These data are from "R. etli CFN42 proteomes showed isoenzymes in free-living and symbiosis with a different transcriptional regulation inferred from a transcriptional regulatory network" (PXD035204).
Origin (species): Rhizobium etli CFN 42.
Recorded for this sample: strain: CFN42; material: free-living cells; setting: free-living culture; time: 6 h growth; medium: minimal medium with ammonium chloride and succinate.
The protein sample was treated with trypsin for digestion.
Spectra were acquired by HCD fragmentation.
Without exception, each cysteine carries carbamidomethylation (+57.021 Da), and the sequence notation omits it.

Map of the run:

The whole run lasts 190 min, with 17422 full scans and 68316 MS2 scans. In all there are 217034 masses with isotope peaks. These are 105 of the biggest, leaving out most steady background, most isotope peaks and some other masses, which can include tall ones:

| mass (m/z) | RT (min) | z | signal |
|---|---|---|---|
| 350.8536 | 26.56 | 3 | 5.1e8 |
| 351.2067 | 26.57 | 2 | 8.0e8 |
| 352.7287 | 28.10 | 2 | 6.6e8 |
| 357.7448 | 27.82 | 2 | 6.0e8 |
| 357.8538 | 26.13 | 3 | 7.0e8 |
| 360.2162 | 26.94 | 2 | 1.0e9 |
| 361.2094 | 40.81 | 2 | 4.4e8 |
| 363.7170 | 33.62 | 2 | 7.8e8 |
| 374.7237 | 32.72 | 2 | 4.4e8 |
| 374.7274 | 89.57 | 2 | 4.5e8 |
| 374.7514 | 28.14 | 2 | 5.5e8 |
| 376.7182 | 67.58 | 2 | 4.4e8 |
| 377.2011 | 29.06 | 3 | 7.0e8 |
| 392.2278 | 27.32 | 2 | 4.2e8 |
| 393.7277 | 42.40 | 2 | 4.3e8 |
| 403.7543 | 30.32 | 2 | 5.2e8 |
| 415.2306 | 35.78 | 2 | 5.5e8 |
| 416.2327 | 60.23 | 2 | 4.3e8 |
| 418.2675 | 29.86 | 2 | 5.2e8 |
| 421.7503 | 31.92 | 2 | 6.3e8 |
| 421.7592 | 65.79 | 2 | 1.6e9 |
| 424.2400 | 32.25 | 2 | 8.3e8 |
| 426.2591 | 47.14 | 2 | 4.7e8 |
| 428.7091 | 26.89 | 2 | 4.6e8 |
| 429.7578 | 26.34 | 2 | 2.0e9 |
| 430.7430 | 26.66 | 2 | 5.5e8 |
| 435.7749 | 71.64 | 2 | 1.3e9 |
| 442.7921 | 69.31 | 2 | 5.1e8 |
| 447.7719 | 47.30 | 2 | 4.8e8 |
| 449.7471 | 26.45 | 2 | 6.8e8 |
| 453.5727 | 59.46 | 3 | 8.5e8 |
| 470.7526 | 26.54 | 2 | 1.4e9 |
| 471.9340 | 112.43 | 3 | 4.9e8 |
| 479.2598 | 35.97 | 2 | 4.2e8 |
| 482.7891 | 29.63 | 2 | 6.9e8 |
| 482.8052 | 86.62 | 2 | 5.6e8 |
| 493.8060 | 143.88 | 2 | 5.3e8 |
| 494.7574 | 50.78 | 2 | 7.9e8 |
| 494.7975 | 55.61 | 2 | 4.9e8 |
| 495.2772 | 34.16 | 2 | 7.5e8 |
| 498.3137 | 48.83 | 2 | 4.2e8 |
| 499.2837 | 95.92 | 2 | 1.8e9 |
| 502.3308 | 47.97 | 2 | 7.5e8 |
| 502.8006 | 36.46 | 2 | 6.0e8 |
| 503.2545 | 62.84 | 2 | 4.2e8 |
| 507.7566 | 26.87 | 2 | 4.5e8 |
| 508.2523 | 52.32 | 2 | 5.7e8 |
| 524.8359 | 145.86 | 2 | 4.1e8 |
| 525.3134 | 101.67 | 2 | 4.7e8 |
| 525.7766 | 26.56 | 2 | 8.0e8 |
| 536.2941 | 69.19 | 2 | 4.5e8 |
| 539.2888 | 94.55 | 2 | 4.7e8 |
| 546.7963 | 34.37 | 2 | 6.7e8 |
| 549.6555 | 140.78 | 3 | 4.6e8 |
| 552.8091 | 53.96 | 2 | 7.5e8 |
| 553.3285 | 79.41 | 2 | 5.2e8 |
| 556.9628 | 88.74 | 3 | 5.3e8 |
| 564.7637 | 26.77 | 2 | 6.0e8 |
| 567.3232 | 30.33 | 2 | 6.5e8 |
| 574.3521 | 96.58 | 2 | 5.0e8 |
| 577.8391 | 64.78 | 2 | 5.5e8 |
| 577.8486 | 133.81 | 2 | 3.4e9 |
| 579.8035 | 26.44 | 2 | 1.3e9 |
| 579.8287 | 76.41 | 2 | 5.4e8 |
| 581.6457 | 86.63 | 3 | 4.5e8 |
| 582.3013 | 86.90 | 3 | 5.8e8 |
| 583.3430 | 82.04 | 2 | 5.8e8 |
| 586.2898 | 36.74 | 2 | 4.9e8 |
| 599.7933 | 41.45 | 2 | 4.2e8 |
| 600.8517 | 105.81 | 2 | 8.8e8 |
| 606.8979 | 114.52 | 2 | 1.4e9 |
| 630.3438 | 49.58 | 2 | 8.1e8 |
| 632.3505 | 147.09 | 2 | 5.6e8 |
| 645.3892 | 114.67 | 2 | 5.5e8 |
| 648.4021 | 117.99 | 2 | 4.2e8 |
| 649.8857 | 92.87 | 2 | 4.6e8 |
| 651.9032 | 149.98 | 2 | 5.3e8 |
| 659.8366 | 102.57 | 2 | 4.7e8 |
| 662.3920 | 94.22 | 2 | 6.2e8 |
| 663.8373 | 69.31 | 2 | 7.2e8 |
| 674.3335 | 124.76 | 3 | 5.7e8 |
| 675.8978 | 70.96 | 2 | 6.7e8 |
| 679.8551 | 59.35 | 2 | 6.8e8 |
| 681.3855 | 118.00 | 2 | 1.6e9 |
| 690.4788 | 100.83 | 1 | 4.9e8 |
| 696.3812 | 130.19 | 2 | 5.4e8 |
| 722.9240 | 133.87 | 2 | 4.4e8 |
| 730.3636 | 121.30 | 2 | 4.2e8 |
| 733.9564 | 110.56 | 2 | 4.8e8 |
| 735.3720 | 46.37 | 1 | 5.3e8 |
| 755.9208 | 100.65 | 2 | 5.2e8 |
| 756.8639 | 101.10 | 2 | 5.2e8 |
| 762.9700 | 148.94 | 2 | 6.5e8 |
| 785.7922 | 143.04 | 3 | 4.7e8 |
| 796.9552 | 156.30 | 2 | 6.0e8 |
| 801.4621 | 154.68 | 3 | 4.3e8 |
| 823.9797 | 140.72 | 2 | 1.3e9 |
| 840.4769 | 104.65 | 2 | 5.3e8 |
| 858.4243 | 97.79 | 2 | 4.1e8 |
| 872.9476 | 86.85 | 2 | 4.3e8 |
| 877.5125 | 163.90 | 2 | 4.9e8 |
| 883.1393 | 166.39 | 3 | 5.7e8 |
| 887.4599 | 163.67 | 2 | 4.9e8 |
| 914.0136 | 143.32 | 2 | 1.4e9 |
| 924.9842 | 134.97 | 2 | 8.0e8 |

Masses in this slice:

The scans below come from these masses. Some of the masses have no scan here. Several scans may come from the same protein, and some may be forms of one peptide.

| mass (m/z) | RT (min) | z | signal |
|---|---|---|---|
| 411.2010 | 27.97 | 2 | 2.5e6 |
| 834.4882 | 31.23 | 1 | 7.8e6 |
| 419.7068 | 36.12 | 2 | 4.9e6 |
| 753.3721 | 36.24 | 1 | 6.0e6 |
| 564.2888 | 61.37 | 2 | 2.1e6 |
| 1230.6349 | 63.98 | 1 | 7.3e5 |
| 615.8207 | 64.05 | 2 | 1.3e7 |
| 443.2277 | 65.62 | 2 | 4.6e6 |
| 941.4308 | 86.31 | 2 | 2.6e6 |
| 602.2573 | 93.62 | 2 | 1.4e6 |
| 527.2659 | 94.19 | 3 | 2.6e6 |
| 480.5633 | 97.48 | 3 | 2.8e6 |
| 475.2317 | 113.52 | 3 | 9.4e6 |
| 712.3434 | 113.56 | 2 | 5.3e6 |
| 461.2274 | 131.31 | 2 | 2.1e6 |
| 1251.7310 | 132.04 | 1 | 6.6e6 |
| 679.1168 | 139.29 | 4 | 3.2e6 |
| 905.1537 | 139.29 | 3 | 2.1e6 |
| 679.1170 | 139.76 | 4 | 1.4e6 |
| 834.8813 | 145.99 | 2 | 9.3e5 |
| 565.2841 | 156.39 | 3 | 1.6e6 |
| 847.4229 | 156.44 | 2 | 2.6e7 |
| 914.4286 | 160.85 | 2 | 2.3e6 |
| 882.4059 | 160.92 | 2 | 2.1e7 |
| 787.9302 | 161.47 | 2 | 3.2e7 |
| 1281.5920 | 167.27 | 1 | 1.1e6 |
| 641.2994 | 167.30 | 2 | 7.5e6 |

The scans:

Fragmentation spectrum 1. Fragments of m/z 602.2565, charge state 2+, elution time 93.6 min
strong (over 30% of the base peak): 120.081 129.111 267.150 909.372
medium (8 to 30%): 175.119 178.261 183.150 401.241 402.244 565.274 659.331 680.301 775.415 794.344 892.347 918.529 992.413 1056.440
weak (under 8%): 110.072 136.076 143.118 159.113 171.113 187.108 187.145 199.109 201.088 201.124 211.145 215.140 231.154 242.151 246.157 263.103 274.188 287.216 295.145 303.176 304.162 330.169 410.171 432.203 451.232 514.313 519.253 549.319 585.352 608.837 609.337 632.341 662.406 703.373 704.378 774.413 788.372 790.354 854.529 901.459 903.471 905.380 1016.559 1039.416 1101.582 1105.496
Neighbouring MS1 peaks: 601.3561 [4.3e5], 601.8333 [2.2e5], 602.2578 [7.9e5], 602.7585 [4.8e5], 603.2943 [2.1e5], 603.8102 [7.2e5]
Top hit: FFDNDNFER (prob. 0.99)
Peaks accounted for: 120.081: F immonium; 175.119: y1; 263.103: int. FD; 267.150: a2; 295.145: b2; 304.162: y2; 410.171: b3; 451.232: y3; 565.274: y4; 680.301: y5; 794.344: y6; 892.347: y7-NH3; 909.372: y7; 1039.416: y8-NH3; 1056.440: y8

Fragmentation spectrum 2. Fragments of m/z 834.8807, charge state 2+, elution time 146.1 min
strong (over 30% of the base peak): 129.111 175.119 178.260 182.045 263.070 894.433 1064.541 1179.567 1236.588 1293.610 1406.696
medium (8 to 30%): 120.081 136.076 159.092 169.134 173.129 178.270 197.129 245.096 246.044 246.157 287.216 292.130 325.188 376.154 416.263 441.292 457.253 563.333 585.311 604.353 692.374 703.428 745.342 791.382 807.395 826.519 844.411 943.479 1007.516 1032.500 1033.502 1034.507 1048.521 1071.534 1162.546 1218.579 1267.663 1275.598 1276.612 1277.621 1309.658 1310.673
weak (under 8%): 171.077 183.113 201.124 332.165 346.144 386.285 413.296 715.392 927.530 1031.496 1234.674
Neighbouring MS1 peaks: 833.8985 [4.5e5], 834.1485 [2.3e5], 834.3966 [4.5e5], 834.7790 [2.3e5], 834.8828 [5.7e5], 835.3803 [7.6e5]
Top hit: DM(ox)LGGN(deam)GISDEFGIAR (prob. 0.99)
Peaks accounted for: 120.081: F immonium; 173.129: int. IS-CO; 175.119: y1; 183.113: int. IS-H2O; 201.124: int. IS; 246.157: y2; 263.070: b2; 376.154: b3; 416.263: y4; 563.333: y5; 692.374: y6; 807.395: y7; 894.433: y8; 1007.516: y9; 1064.541: y10; 1162.546: y11-NH3; 1179.567: y11; 1218.579: y12-H2O; 1236.588: y12; 1275.598: y13-H2O; 1276.612: y13-H2O M+1; 1293.610: y13; 1406.696: y14

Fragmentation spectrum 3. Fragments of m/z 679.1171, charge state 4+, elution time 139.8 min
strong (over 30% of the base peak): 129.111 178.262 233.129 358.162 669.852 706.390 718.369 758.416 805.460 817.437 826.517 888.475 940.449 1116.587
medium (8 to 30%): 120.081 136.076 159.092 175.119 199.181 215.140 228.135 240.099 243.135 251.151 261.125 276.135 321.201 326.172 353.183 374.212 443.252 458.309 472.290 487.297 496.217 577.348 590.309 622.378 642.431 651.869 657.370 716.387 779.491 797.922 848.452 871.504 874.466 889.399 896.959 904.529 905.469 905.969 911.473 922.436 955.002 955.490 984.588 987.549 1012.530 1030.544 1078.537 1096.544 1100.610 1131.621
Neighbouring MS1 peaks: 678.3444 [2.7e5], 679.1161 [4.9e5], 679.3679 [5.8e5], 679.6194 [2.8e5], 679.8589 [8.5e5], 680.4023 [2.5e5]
Top hit: HLVNLEVVNTYEGTHDIHALIIGR (prob. 0.99)
Peaks accounted for: 136.076: Y immonium; 175.119: y1; 251.151: b2; 458.309: y4; 577.348: b5; 642.431: y6; 651.869: y12++; 706.390: b6; 716.387: y13++; 779.491: y7; 797.922: y14++; 805.460: b7; 848.452: y15++; 896.959: y16-NH3++; 904.529: b8; 905.469: y16++; 905.969: y16++ M+1; 955.002: y17++; 1116.587: y20-H2O++

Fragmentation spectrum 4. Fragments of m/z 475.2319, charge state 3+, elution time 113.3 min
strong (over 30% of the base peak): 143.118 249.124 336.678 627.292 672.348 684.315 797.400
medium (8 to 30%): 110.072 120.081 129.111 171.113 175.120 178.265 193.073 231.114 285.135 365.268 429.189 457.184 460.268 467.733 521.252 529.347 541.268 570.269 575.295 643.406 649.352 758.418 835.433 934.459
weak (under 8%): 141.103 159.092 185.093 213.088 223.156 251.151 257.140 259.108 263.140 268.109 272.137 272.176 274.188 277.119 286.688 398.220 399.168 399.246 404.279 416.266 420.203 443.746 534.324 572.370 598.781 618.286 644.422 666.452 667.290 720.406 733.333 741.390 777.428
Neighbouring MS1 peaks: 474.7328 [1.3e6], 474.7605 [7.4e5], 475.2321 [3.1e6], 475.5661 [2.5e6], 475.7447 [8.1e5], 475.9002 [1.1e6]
Top hit: GIGDFHLYTMNR (prob. 0.99)
Peaks accounted for: 110.072: H immonium; 120.081: F immonium; 143.118: a2; 171.113: b2; 175.120: y1; 223.156: int. HL-CO; 251.151: int. HL; 257.140: int. FH-CO; 272.137: y2-NH3; 285.135: int. FH; 398.220: int. FHL; 420.203: y3; 457.184: int. GDFH; 467.733: y7++; 521.252: y4; 541.268: y8++; 598.781: y9++; 618.286: y10-H2O++; 627.292: b6; 667.290: y5-NH3; 684.315: y5; 797.400: y6; 934.459: y7

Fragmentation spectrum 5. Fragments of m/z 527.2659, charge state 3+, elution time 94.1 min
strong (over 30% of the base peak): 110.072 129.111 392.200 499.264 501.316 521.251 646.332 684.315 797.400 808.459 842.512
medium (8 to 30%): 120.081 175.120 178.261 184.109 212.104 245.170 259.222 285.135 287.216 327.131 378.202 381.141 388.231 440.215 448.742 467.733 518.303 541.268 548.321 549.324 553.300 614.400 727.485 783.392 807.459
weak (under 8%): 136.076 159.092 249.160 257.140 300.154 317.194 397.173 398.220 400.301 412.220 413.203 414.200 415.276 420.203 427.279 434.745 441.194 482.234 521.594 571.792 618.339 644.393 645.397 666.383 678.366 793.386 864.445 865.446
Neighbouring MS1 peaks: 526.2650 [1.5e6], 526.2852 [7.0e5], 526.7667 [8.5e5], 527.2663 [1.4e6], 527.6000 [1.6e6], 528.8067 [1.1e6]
Against scan 4, the neutral mass is about 156.10 Da heavier. Recurring here: scan 4's y1, y3, y4, y5, y6, y7++ and y8++. Shifted by that mass: scan 4's b6 to 783.392 (b7 here).
Top hit: RGIGDFHLYTMNR (prob. 0.99)
Peaks accounted for: 110.072: H immonium; 120.081: F immonium; 136.076: Y immonium; 175.120: y1; 184.109: b4-NH3++; 257.140: int. FH-CO; 285.135: int. FH; 378.202: int. LYT; 392.200: b7++; 398.220: int. FHL; 420.203: y3; 448.742: b8++; 467.733: y7++; 482.234: b5-NH3; 499.264: b5; 521.251: y4; 521.594: parent-NH3+++; 541.268: y8++; 571.792: b10-H2O++; 618.339: a6; 646.332: b6; 684.315: y5; 783.392: b7; 797.400: y6

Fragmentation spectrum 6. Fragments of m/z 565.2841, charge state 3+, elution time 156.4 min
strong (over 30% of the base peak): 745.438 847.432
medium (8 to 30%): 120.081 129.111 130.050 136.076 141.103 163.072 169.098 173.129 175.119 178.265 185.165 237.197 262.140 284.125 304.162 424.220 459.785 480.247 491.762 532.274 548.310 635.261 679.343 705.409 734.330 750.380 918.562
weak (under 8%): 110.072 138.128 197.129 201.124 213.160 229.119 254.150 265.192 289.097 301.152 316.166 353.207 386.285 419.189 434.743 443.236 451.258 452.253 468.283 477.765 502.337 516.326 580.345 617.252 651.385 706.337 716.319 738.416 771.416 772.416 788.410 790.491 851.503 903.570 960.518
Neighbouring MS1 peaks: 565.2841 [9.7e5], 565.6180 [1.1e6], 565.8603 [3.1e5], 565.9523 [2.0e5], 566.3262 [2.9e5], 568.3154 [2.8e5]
Top hit: FAGACGAVIPAFLDER (prob. 0.99)
Peaks accounted for: 120.081: F immonium; 141.103: int. PA-CO; 169.098: int. PA; 175.119: y1; 185.165: int. VI-CO; 201.124: int. LD-CO; 213.160: int. VI; 229.119: int. LD; 289.097: int. GAC; 304.162: y2; 316.166: int. PAF; 419.189: y3; 424.220: y7++; 532.274: y4; 617.252: b7-H2O; 635.261: b7; 679.343: y5; 706.337: a8; 716.319: b8-H2O; 734.330: b8; 750.380: y6; 847.432: y7; 960.518: y8

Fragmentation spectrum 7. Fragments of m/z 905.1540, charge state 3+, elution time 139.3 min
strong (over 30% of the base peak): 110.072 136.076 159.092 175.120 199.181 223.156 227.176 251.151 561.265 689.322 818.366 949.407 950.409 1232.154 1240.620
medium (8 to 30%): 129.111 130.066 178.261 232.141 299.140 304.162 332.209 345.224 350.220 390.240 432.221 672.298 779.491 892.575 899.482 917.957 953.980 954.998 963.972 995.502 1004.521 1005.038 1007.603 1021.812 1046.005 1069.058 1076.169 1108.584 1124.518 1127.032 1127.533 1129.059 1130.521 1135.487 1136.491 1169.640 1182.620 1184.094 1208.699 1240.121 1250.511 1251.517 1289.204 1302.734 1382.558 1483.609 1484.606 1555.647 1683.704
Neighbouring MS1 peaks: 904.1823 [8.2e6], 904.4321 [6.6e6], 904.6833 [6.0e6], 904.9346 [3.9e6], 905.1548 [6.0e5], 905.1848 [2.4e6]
The same neutral mass as scan 3, at another charge and at about the same time. Shared peaks include that scan's b2, y1, y7 and y17++.
Top hit: HLVNLEVVNTYEGTHDIHALIIGR (prob. 0.99)
Peaks accounted for: 110.072: H immonium; 136.076: Y immonium; 175.120: y1; 223.156: a2; 232.141: y2; 251.151: b2; 332.209: b3-H2O; 345.224: y3; 350.220: b3; 779.491: y7; 892.575: y8; 899.482: parent-NH3+++; 954.998: y17++; 1007.603: y9; 1069.058: y19++; 1182.620: y21++; 1232.154: y22++; 1302.734: y12

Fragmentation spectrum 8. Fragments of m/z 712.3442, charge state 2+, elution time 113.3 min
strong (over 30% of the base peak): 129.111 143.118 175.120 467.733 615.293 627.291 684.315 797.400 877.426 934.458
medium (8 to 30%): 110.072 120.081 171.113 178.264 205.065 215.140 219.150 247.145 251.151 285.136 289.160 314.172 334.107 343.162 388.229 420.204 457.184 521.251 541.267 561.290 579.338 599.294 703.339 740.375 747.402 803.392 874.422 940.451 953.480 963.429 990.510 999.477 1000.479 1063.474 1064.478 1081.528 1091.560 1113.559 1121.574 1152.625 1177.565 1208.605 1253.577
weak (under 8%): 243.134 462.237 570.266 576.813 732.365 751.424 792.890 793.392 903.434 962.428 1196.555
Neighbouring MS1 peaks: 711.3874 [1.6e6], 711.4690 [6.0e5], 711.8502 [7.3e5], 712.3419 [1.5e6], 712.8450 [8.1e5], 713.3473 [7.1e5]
Same neutral mass as scan 4, in a different charge state and at about the same time. Recurring here: that scan's y1, y3, y4, y5, y6, y7, y7++ and y8++.
Top hit: GIGDFHLYTMNR (prob. 0.99)
Peaks accounted for: 110.072: H immonium; 120.081: F immonium; 143.118: a2; 171.113: b2; 175.120: y1; 251.151: int. HL; 285.136: int. FH; 289.160: y2; 343.162: b4; 420.204: y3; 457.184: int. GDFH; 467.733: y7++; 521.251: y4; 541.267: y8++; 599.294: a6; 627.291: b6; 684.315: y5; 703.339: parent-H2O++; 740.375: b7; 797.400: y6; 903.434: b8; 934.458: y7; 1081.528: y8; 1196.555: y9; 1253.577: y10

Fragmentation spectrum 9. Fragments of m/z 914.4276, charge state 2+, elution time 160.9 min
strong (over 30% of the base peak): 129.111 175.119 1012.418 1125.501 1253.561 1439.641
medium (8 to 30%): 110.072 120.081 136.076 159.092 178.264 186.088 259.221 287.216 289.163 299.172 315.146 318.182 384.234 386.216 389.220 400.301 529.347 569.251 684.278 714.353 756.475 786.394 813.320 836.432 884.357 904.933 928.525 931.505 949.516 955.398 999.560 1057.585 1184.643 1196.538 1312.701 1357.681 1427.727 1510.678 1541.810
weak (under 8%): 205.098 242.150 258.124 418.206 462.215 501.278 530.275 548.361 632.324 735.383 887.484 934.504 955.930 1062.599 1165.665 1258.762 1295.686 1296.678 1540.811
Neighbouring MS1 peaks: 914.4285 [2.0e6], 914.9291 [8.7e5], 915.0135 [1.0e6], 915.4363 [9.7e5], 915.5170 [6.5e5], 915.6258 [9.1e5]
Top hit: FGIAWGALGAAEDCYAR (prob. 0.99)
Peaks accounted for: 120.081: F immonium; 136.076: Y immonium; 159.092: W immonium; 175.119: y1; 205.098: b2; 242.150: int. GIA; 258.124: int. AW; 299.172: int. GALG; 315.146: int. AWG; 318.182: b3; 389.220: b4; 569.251: y4; 632.324: b6; 684.278: y5; 813.320: y6; 884.357: y7; 955.398: y8; 1012.418: y9; 1125.501: y10; 1196.538: y11; 1253.561: y12; 1439.641: y13; 1510.678: y14

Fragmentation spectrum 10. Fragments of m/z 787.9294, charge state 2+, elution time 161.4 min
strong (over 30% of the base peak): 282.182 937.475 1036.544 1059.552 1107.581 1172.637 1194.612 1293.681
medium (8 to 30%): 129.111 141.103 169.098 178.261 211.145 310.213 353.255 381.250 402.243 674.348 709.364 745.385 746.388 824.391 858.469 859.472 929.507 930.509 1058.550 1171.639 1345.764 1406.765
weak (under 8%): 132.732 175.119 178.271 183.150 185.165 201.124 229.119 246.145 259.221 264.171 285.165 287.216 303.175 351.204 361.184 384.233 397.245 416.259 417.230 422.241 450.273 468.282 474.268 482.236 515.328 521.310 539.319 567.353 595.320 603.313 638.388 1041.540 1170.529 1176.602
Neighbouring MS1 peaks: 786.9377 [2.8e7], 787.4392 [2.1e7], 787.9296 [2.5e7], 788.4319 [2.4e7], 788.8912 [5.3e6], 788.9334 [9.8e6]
Top hit: APLVSAVLDNLGYSR (prob. 0.99)
Peaks accounted for: 141.103: a2; 169.098: b2; 175.119: y1; 183.150: int. PL-CO; 201.124: int. LD-CO; 211.145: int. PL; 229.119: int. LD; 264.171: b3-H2O; 282.182: b3; 310.213: int. PLV; 353.255: a4; 381.250: b4; 397.245: int. PLVS; 450.273: b5-H2O; 468.282: b5; 482.236: y4; 521.310: b6-H2O; 539.319: b6; 567.353: int. PLVSAV; 595.320: y5; 638.388: b7; 709.364: y6; 824.391: y7; 937.475: y8; 1036.544: y9; 1107.581: y10; 1176.602: y11-H2O; 1194.612: y11; 1293.681: y12; 1406.765: y13

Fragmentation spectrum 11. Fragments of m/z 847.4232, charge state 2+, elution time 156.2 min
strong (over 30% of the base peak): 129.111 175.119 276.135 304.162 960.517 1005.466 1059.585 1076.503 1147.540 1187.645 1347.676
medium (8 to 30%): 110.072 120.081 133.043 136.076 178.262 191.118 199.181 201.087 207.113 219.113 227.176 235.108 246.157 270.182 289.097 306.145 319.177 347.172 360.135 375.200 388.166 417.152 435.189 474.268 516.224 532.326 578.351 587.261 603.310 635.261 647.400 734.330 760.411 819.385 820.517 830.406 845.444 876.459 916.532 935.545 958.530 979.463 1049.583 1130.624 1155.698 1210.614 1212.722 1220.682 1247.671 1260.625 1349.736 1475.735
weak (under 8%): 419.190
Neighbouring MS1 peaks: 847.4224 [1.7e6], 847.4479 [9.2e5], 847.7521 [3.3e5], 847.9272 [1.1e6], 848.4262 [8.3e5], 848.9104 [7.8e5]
Same neutral mass as scan 6, at another charge and at about the same time. The peaks in common include that scan's b7, b8, y1, y2, y3 and y8.
Top hit: FAGACGAVIPAFLDER (prob. 0.99)
Peaks accounted for: 120.081: F immonium; 133.043: C(cam) immonium; 175.119: y1; 191.118: a2; 219.113: b2; 276.135: b3; 289.097: int. GAC; 304.162: y2; 319.177: a4; 347.172: b4; 360.135: int. AGAC; 388.166: int. CGAV; 419.190: y3; 635.261: b7; 734.330: b8; 830.406: y7-NH3; 960.517: y8; 1059.585: y9; 1130.624: y10; 1187.645: y11; 1347.676: y12; 1475.735: y14

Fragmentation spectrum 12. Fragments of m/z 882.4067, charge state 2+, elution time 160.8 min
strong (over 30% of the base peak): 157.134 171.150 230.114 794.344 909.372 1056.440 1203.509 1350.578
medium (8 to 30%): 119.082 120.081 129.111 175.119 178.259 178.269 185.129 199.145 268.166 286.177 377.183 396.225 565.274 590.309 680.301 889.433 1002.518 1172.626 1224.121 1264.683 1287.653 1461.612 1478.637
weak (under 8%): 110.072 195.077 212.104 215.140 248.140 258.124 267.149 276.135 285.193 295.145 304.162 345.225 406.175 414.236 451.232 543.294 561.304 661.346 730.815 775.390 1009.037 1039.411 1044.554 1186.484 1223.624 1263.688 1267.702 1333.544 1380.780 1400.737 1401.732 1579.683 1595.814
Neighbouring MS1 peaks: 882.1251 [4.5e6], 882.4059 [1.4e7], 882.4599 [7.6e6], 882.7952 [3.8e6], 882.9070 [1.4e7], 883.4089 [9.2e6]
Relative to scan 1, the neutral mass is about 560.30 Da heavier. Recurring here: that scan's y1, y2, y3, y4, y5, y6, y7 and y8.
Top hit: ALTQFFFDNDNFER (prob. 0.99)
Peaks accounted for: 120.081: F immonium; 157.134: a2; 175.119: y1; 185.129: b2; 212.104: int. TQ-H2O; 215.140: int. LT; 230.114: int. TQ; 248.140: int. QF-CO; 267.149: int. FF-CO; 268.166: b3-H2O; 276.135: int. QF; 286.177: b3; 295.145: int. FF; 304.162: y2; 377.183: int. TQF; 396.225: b4-H2O; 414.236: b4; 451.232: y3; 543.294: b5-H2O; 561.304: b5; 565.274: y4; 680.301: y5; 730.815: y11-H2O++; 794.344: y6; 909.372: y7; 1039.411: y8-NH3; 1056.440: y8; 1186.484: y9-NH3; 1203.509: y9; 1333.544: y10-NH3; 1350.578: y10; 1461.612: y11-NH3; 1478.637: y11; 1579.683: y12

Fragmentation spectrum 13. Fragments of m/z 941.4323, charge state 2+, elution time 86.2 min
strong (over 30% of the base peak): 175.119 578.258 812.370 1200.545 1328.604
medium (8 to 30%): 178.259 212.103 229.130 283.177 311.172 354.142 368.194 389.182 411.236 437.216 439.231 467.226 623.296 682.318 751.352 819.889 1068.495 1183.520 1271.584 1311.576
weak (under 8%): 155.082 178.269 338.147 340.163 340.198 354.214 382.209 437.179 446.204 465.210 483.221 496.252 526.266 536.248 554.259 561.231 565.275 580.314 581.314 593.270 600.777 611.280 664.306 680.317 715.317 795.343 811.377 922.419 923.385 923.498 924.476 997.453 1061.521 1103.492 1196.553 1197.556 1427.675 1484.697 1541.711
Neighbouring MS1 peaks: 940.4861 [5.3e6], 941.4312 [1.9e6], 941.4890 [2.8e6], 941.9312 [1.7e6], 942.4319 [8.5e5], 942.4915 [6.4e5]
Top hit: GDAPGGVGAPYQPHPGGYAN (prob. 0.99)
Peaks accounted for: 155.082: int. PG; 212.103: int. PGG; 311.172: int. PGGV; 368.194: int. PGGVG; 389.182: int. PYQ; 437.179: b6-H2O; 439.231: int. PGGVGA; 446.204: int. PGGYA; 526.266: a7; 536.248: b7-H2O; 554.259: b7; 561.231: y6-NH3; 578.258: y6; 593.270: b8-H2O; 600.777: y11++; 611.280: b8; 623.296: int. PYQPH; 664.306: b9-H2O; 682.318: b9; 715.317: y7; 795.343: y8-NH3; 811.377: y17-NH3++; 812.370: y8; 819.889: y17++; 1103.492: y10; 1183.520: y11-NH3; 1200.545: y11; 1271.584: y12; 1311.576: y13-NH3; 1328.604: y13; 1427.675: y14; 1484.697: y15; 1541.711: y16

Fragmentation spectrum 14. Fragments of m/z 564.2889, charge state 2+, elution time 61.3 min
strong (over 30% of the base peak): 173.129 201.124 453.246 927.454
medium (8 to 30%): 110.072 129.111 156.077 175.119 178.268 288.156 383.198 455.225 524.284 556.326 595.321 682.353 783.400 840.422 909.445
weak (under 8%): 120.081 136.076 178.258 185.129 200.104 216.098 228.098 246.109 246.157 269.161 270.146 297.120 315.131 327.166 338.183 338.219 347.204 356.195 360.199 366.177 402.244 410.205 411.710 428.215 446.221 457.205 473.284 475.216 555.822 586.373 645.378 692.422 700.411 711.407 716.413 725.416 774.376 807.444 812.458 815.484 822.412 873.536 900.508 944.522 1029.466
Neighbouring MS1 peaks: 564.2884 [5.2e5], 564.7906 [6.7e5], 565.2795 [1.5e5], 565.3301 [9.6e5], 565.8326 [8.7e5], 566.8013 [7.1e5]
Top hit: SLSGTSAAPSLH (prob. 0.99)
Peaks accounted for: 110.072: H immonium; 156.077: y1; 173.129: a2; 201.124: b2; 228.098: int. SGT-H2O; 246.109: int. SGT; 269.161: y2; 270.146: b3-H2O; 288.156: b3; 327.166: b4-H2O; 338.183: y3-H2O; 356.195: y3; 383.198: y8-H2O++; 411.710: y9-H2O++; 428.215: b5-H2O; 446.221: b5; 453.246: y4; 455.225: y10-H2O++; 524.284: y5; 595.321: y6; 682.353: y7; 783.400: y8; 822.412: y9-H2O; 840.422: y9; 909.445: y10-H2O; 927.454: y10

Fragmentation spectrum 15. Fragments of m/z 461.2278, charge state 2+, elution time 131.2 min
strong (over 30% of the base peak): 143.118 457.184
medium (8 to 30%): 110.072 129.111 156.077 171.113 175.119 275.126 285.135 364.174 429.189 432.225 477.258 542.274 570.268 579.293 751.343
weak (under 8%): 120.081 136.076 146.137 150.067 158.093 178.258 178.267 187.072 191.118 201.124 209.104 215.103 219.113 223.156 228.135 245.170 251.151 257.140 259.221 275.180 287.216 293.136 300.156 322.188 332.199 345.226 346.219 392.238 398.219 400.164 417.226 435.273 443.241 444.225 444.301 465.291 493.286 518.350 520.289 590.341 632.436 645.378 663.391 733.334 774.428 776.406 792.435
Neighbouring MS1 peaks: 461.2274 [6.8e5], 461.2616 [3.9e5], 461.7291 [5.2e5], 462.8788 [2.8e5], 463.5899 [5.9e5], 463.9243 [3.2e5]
Top hit: GIGDFHLY (prob. 0.45)
Peaks accounted for: 110.072: H immonium; 120.081: F immonium; 136.076: Y immonium; 143.118: a2; 171.113: b2; 228.135: b3; 398.219: int. FHL; 400.164: int. DFH; 432.225: y3; 457.184: int. GDFH; 579.293: y4; 733.334: y6-H2O; 751.343: y6

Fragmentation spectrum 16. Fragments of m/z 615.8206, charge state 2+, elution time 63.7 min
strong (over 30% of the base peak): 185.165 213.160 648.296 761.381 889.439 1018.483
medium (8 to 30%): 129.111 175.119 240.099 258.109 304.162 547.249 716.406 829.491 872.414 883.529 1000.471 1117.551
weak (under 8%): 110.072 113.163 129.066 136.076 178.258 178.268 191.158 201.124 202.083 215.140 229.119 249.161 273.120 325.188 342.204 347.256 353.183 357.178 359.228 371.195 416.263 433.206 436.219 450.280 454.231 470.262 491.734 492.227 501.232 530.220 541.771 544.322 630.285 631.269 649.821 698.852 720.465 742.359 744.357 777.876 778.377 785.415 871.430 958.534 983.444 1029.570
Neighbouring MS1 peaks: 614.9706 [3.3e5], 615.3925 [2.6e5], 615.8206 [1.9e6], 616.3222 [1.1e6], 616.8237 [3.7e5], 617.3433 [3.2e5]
Top hit: LVEQLTNEER (prob. 0.99)
Peaks accounted for: 175.119: y1; 185.165: a2; 201.124: int. VE-CO; 213.160: b2; 215.140: int. LT; 229.119: int. VE; 240.099: int. EQ-H2O; 258.109: int. EQ; 304.162: y2; 342.204: b3; 353.183: int. EQL-H2O; 357.178: int. VEQ; 371.195: int. EQL; 433.206: y3; 436.219: y7-H2O++; 470.262: b4; 501.232: y8-NH3++; 530.220: y4-NH3; 547.249: y4; 630.285: y5-H2O; 631.269: y5-NH3; 648.296: y5; 744.357: y6-NH3; 761.381: y6; 871.430: y7-H2O; 872.414: y7-NH3; 889.439: y7; 1000.471: y8-H2O; 1018.483: y8; 1117.551: y9

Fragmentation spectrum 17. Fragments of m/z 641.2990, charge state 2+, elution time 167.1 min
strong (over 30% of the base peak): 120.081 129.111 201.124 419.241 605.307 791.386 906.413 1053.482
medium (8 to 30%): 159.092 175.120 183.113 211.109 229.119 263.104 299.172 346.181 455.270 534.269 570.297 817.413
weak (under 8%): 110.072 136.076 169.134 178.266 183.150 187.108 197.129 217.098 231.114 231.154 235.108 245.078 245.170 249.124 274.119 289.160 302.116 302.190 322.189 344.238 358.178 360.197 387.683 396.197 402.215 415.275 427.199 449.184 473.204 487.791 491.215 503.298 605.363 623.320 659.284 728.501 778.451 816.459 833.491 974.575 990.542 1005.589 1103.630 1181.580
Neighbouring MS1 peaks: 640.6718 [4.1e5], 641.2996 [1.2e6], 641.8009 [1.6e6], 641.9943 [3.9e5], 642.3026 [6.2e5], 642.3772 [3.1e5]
Top hit: EVFDWADPFR (prob. 0.99)
Peaks accounted for: 120.081: F immonium; 159.092: W immonium; 175.120: y1; 201.124: a2; 211.109: b2-H2O; 229.119: b2; 235.108: int. FD-CO; 263.104: int. FD; 274.119: int. DW-CO; 302.116: int. DW; 322.189: y2; 358.178: b3-H2O; 387.683: y6-NH3++; 396.197: y6++; 402.215: y3-NH3; 419.241: y3; 449.184: int. FDW; 473.204: b4-H2O; 491.215: b4; 534.269: y4; 605.307: y5; 659.284: b5-H2O; 791.386: y6; 906.413: y7; 1053.482: y8

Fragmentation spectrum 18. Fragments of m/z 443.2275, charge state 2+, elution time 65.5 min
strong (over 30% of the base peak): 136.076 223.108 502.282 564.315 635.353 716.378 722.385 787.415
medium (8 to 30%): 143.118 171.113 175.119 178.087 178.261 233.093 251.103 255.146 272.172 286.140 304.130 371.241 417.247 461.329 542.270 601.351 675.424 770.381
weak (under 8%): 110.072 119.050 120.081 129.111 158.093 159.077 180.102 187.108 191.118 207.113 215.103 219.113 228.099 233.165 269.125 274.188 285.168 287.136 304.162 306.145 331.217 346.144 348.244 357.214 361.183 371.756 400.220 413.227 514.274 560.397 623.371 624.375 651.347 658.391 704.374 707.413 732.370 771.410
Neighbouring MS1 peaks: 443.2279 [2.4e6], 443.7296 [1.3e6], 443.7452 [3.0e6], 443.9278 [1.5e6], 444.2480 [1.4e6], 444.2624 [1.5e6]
Top hit: YSAFIER (prob. 0.99)
Peaks accounted for: 120.081: F immonium; 136.076: Y immonium; 158.093: y1-NH3; 159.077: int. SA; 175.119: y1; 191.118: int. AF-CO; 219.113: int. AF; 223.108: a2; 233.093: b2-H2O; 251.103: b2; 287.136: y2-NH3; 304.130: b3-H2O; 304.162: y2; 306.145: int. SAF; 400.220: y3-NH3; 417.247: y3; 564.315: y4; 635.353: y5; 704.374: y6-H2O; 722.385: y6
Further peaks fit a co-eluting peptide: VADVMVPR, 2+, precursor 443.75. Ions: 171.113: b2; 272.172: y2; 286.140: b3; 371.241: y3; 502.282: y4; 601.351: y5; 716.378: y6; 787.415: y7

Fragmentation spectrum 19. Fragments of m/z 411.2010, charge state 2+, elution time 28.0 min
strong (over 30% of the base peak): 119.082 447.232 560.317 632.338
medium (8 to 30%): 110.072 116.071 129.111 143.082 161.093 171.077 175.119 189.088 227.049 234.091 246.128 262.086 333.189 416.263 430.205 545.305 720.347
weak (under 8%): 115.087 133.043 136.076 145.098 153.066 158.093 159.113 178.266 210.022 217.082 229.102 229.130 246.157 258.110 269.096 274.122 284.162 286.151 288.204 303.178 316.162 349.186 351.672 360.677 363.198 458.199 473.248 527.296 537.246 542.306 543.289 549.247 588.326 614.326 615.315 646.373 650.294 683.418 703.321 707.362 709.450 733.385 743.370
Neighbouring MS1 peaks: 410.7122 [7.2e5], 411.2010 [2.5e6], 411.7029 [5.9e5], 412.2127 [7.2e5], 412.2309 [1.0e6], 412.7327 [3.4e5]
Top hit: TCLNSAR (prob. 0.99)
Peaks accounted for: 133.043: C(cam) immonium; 158.093: y1-NH3; 175.119: y1; 229.130: y2-NH3; 234.091: a2; 246.128: int. CL-CO; 246.157: y2; 262.086: b2; 274.122: int. CL; 316.162: y3-NH3; 333.189: y3; 351.672: y6-H2O++; 360.677: y6++; 430.205: y4-NH3; 447.232: y4; 542.306: y5-H2O; 543.289: y5-NH3; 560.317: y5; 703.321: y6-NH3; 720.347: y6

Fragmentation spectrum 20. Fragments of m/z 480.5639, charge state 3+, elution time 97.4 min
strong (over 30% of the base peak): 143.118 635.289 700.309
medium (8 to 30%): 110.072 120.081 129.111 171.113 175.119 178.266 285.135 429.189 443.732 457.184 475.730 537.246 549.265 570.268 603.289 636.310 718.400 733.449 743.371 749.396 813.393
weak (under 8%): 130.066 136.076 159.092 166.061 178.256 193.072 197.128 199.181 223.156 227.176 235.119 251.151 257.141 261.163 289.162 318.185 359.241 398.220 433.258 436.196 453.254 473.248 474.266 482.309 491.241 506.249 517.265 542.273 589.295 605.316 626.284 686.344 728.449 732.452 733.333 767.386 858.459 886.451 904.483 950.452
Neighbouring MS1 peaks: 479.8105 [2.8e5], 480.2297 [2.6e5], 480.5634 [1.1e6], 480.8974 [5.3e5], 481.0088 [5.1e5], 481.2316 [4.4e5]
Relative to scan 4, the neutral mass is about 16.00 Da heavier. The peaks in common include scan 4's b2 and y1. Moved by the same mass: scan 4's y3 to 436.196, y4 to 537.246, y5 to 700.309, y6 to 813.393, y7 to 950.452.
Top hit: GIGDFHLYTM(ox)NR (prob. 0.99)
Peaks accounted for: 110.072: H immonium; 120.081: F immonium; 136.076: Y immonium; 143.118: a2; 171.113: b2; 175.119: y1; 223.156: int. HL-CO; 251.151: int. HL; 257.141: int. FH-CO; 285.135: int. FH; 289.162: y2; 398.220: int. FHL; 436.196: y3; 443.732: y7-CH4SO++; 457.184: int. GDFH; 473.248: y4-CH4SO; 475.730: y7++; 517.265: y8-CH4SO++; 537.246: y4; 549.265: y8++; 603.289: y10-CH4SO++; 626.284: y10-H2O++; 635.289: y10++; 636.310: y5-CH4SO; 700.309: y5; 749.396: y6-CH4SO; 813.393: y6; 886.451: y7-CH4SO; 950.452: y7

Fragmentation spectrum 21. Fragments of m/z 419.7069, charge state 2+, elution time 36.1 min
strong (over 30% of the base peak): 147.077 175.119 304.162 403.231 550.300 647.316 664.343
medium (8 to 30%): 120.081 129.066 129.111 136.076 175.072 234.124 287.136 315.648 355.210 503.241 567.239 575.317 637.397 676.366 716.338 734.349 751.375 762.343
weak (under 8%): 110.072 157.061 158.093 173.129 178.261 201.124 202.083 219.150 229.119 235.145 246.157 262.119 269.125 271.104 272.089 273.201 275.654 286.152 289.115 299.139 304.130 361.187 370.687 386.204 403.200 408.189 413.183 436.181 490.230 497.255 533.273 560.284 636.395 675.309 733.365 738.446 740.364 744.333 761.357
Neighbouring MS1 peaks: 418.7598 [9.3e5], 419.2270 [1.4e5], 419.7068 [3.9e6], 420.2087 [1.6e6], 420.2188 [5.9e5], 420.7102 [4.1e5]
Top hit: SSNFVER (prob. 0.99)
Peaks accounted for: 120.081: F immonium; 147.077: a2; 157.061: b2-H2O; 158.093: y1-NH3; 175.072: b2; 175.119: y1; 201.124: int. VE-CO; 202.083: int. SN; 229.119: int. VE; 234.124: int. NF-CO; 262.119: int. NF; 271.104: b3-H2O; 272.089: b3-NH3; 275.654: y4++; 286.152: y2-H2O; 287.136: y2-NH3; 289.115: b3; 304.162: y2; 361.187: int. NFV; 386.204: y3-NH3; 403.231: y3; 408.189: a4; 436.181: b4; 490.230: int. NFVE; 533.273: y4-NH3; 550.300: y4; 647.316: y5-NH3; 664.343: y5; 733.365: y6-H2O; 734.349: y6-NH3; 751.375: y6

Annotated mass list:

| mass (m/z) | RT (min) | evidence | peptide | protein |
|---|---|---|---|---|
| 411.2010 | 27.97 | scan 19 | TCLNSAR | gcdH |
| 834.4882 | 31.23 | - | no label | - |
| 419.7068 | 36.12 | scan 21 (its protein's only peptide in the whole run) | SSNFVER | Putative glutathione-dependent formaldehyde-activating protein (B3PUS2) (rests on one peptide) |
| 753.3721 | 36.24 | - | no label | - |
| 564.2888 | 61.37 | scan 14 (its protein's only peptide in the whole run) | SLSGTSAAPSLH | Hypothetical conserved membrane protein (Q2K7L6) (rests on one peptide) |
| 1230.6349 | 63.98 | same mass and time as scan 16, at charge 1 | LVEQLTNEER | gcdH |
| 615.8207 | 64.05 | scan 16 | LVEQLTNEER | gcdH |
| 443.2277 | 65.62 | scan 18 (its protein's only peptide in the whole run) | YSAFIER | aapM (rests on one peptide) |
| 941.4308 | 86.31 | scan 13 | GDAPGGVGAPYQPHPGGYAN | metF |
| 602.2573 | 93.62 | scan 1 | FFDNDNFER | metF |
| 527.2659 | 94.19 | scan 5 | RGIGDFHLYTMNR | metF |
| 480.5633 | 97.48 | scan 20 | GIGDFHLYTM(ox)NR | metF |
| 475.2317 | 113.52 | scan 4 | GIGDFHLYTMNR | metF |
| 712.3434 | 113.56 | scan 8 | GIGDFHLYTMNR | metF |
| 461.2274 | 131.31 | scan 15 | GIGDFHLY (only a guess) | metF, if the peptide is right |
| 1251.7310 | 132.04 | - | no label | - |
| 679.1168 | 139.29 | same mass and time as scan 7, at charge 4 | HLVNLEVVNTYEGTHDIHALIIGR | gcdH |
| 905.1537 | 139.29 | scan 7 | HLVNLEVVNTYEGTHDIHALIIGR | gcdH |
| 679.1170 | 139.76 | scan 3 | HLVNLEVVNTYEGTHDIHALIIGR | gcdH |
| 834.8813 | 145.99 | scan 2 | DM(ox)LGGN(deam)GISDEFGIAR | gcdH |
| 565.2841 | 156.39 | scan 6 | FAGACGAVIPAFLDER | metF |
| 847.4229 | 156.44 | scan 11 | FAGACGAVIPAFLDER | metF |
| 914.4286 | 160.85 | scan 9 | FGIAWGALGAAEDCYAR | gcdH |
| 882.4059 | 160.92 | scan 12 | ALTQFFFDNDNFER | metF |
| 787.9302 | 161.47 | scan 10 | APLVSAVLDNLGYSR | metF |
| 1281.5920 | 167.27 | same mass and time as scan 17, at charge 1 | EVFDWADPFR | gcdH |
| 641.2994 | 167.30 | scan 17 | EVFDWADPFR | gcdH |

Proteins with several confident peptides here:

- Scans 1, 4, 5, 6, 8, 10, 11, 12, 13 and 20: 7 peptides of Methylenetetrahydrofolate reductase (metF, Q2K697). These scans cover residues 108-127, 176-189, 219-234 and 263-290 of its 300 residues. Scan 15 may belong here too.
- Scans 2, 3, 7, 9, 16, 17 and 19: 6 peptides of glutaryl-CoA dehydrogenase (ETF) (gcdH, Q2K0R4). These scans cover residues 6-25, 247-270 and 346-385 of its 395 residues.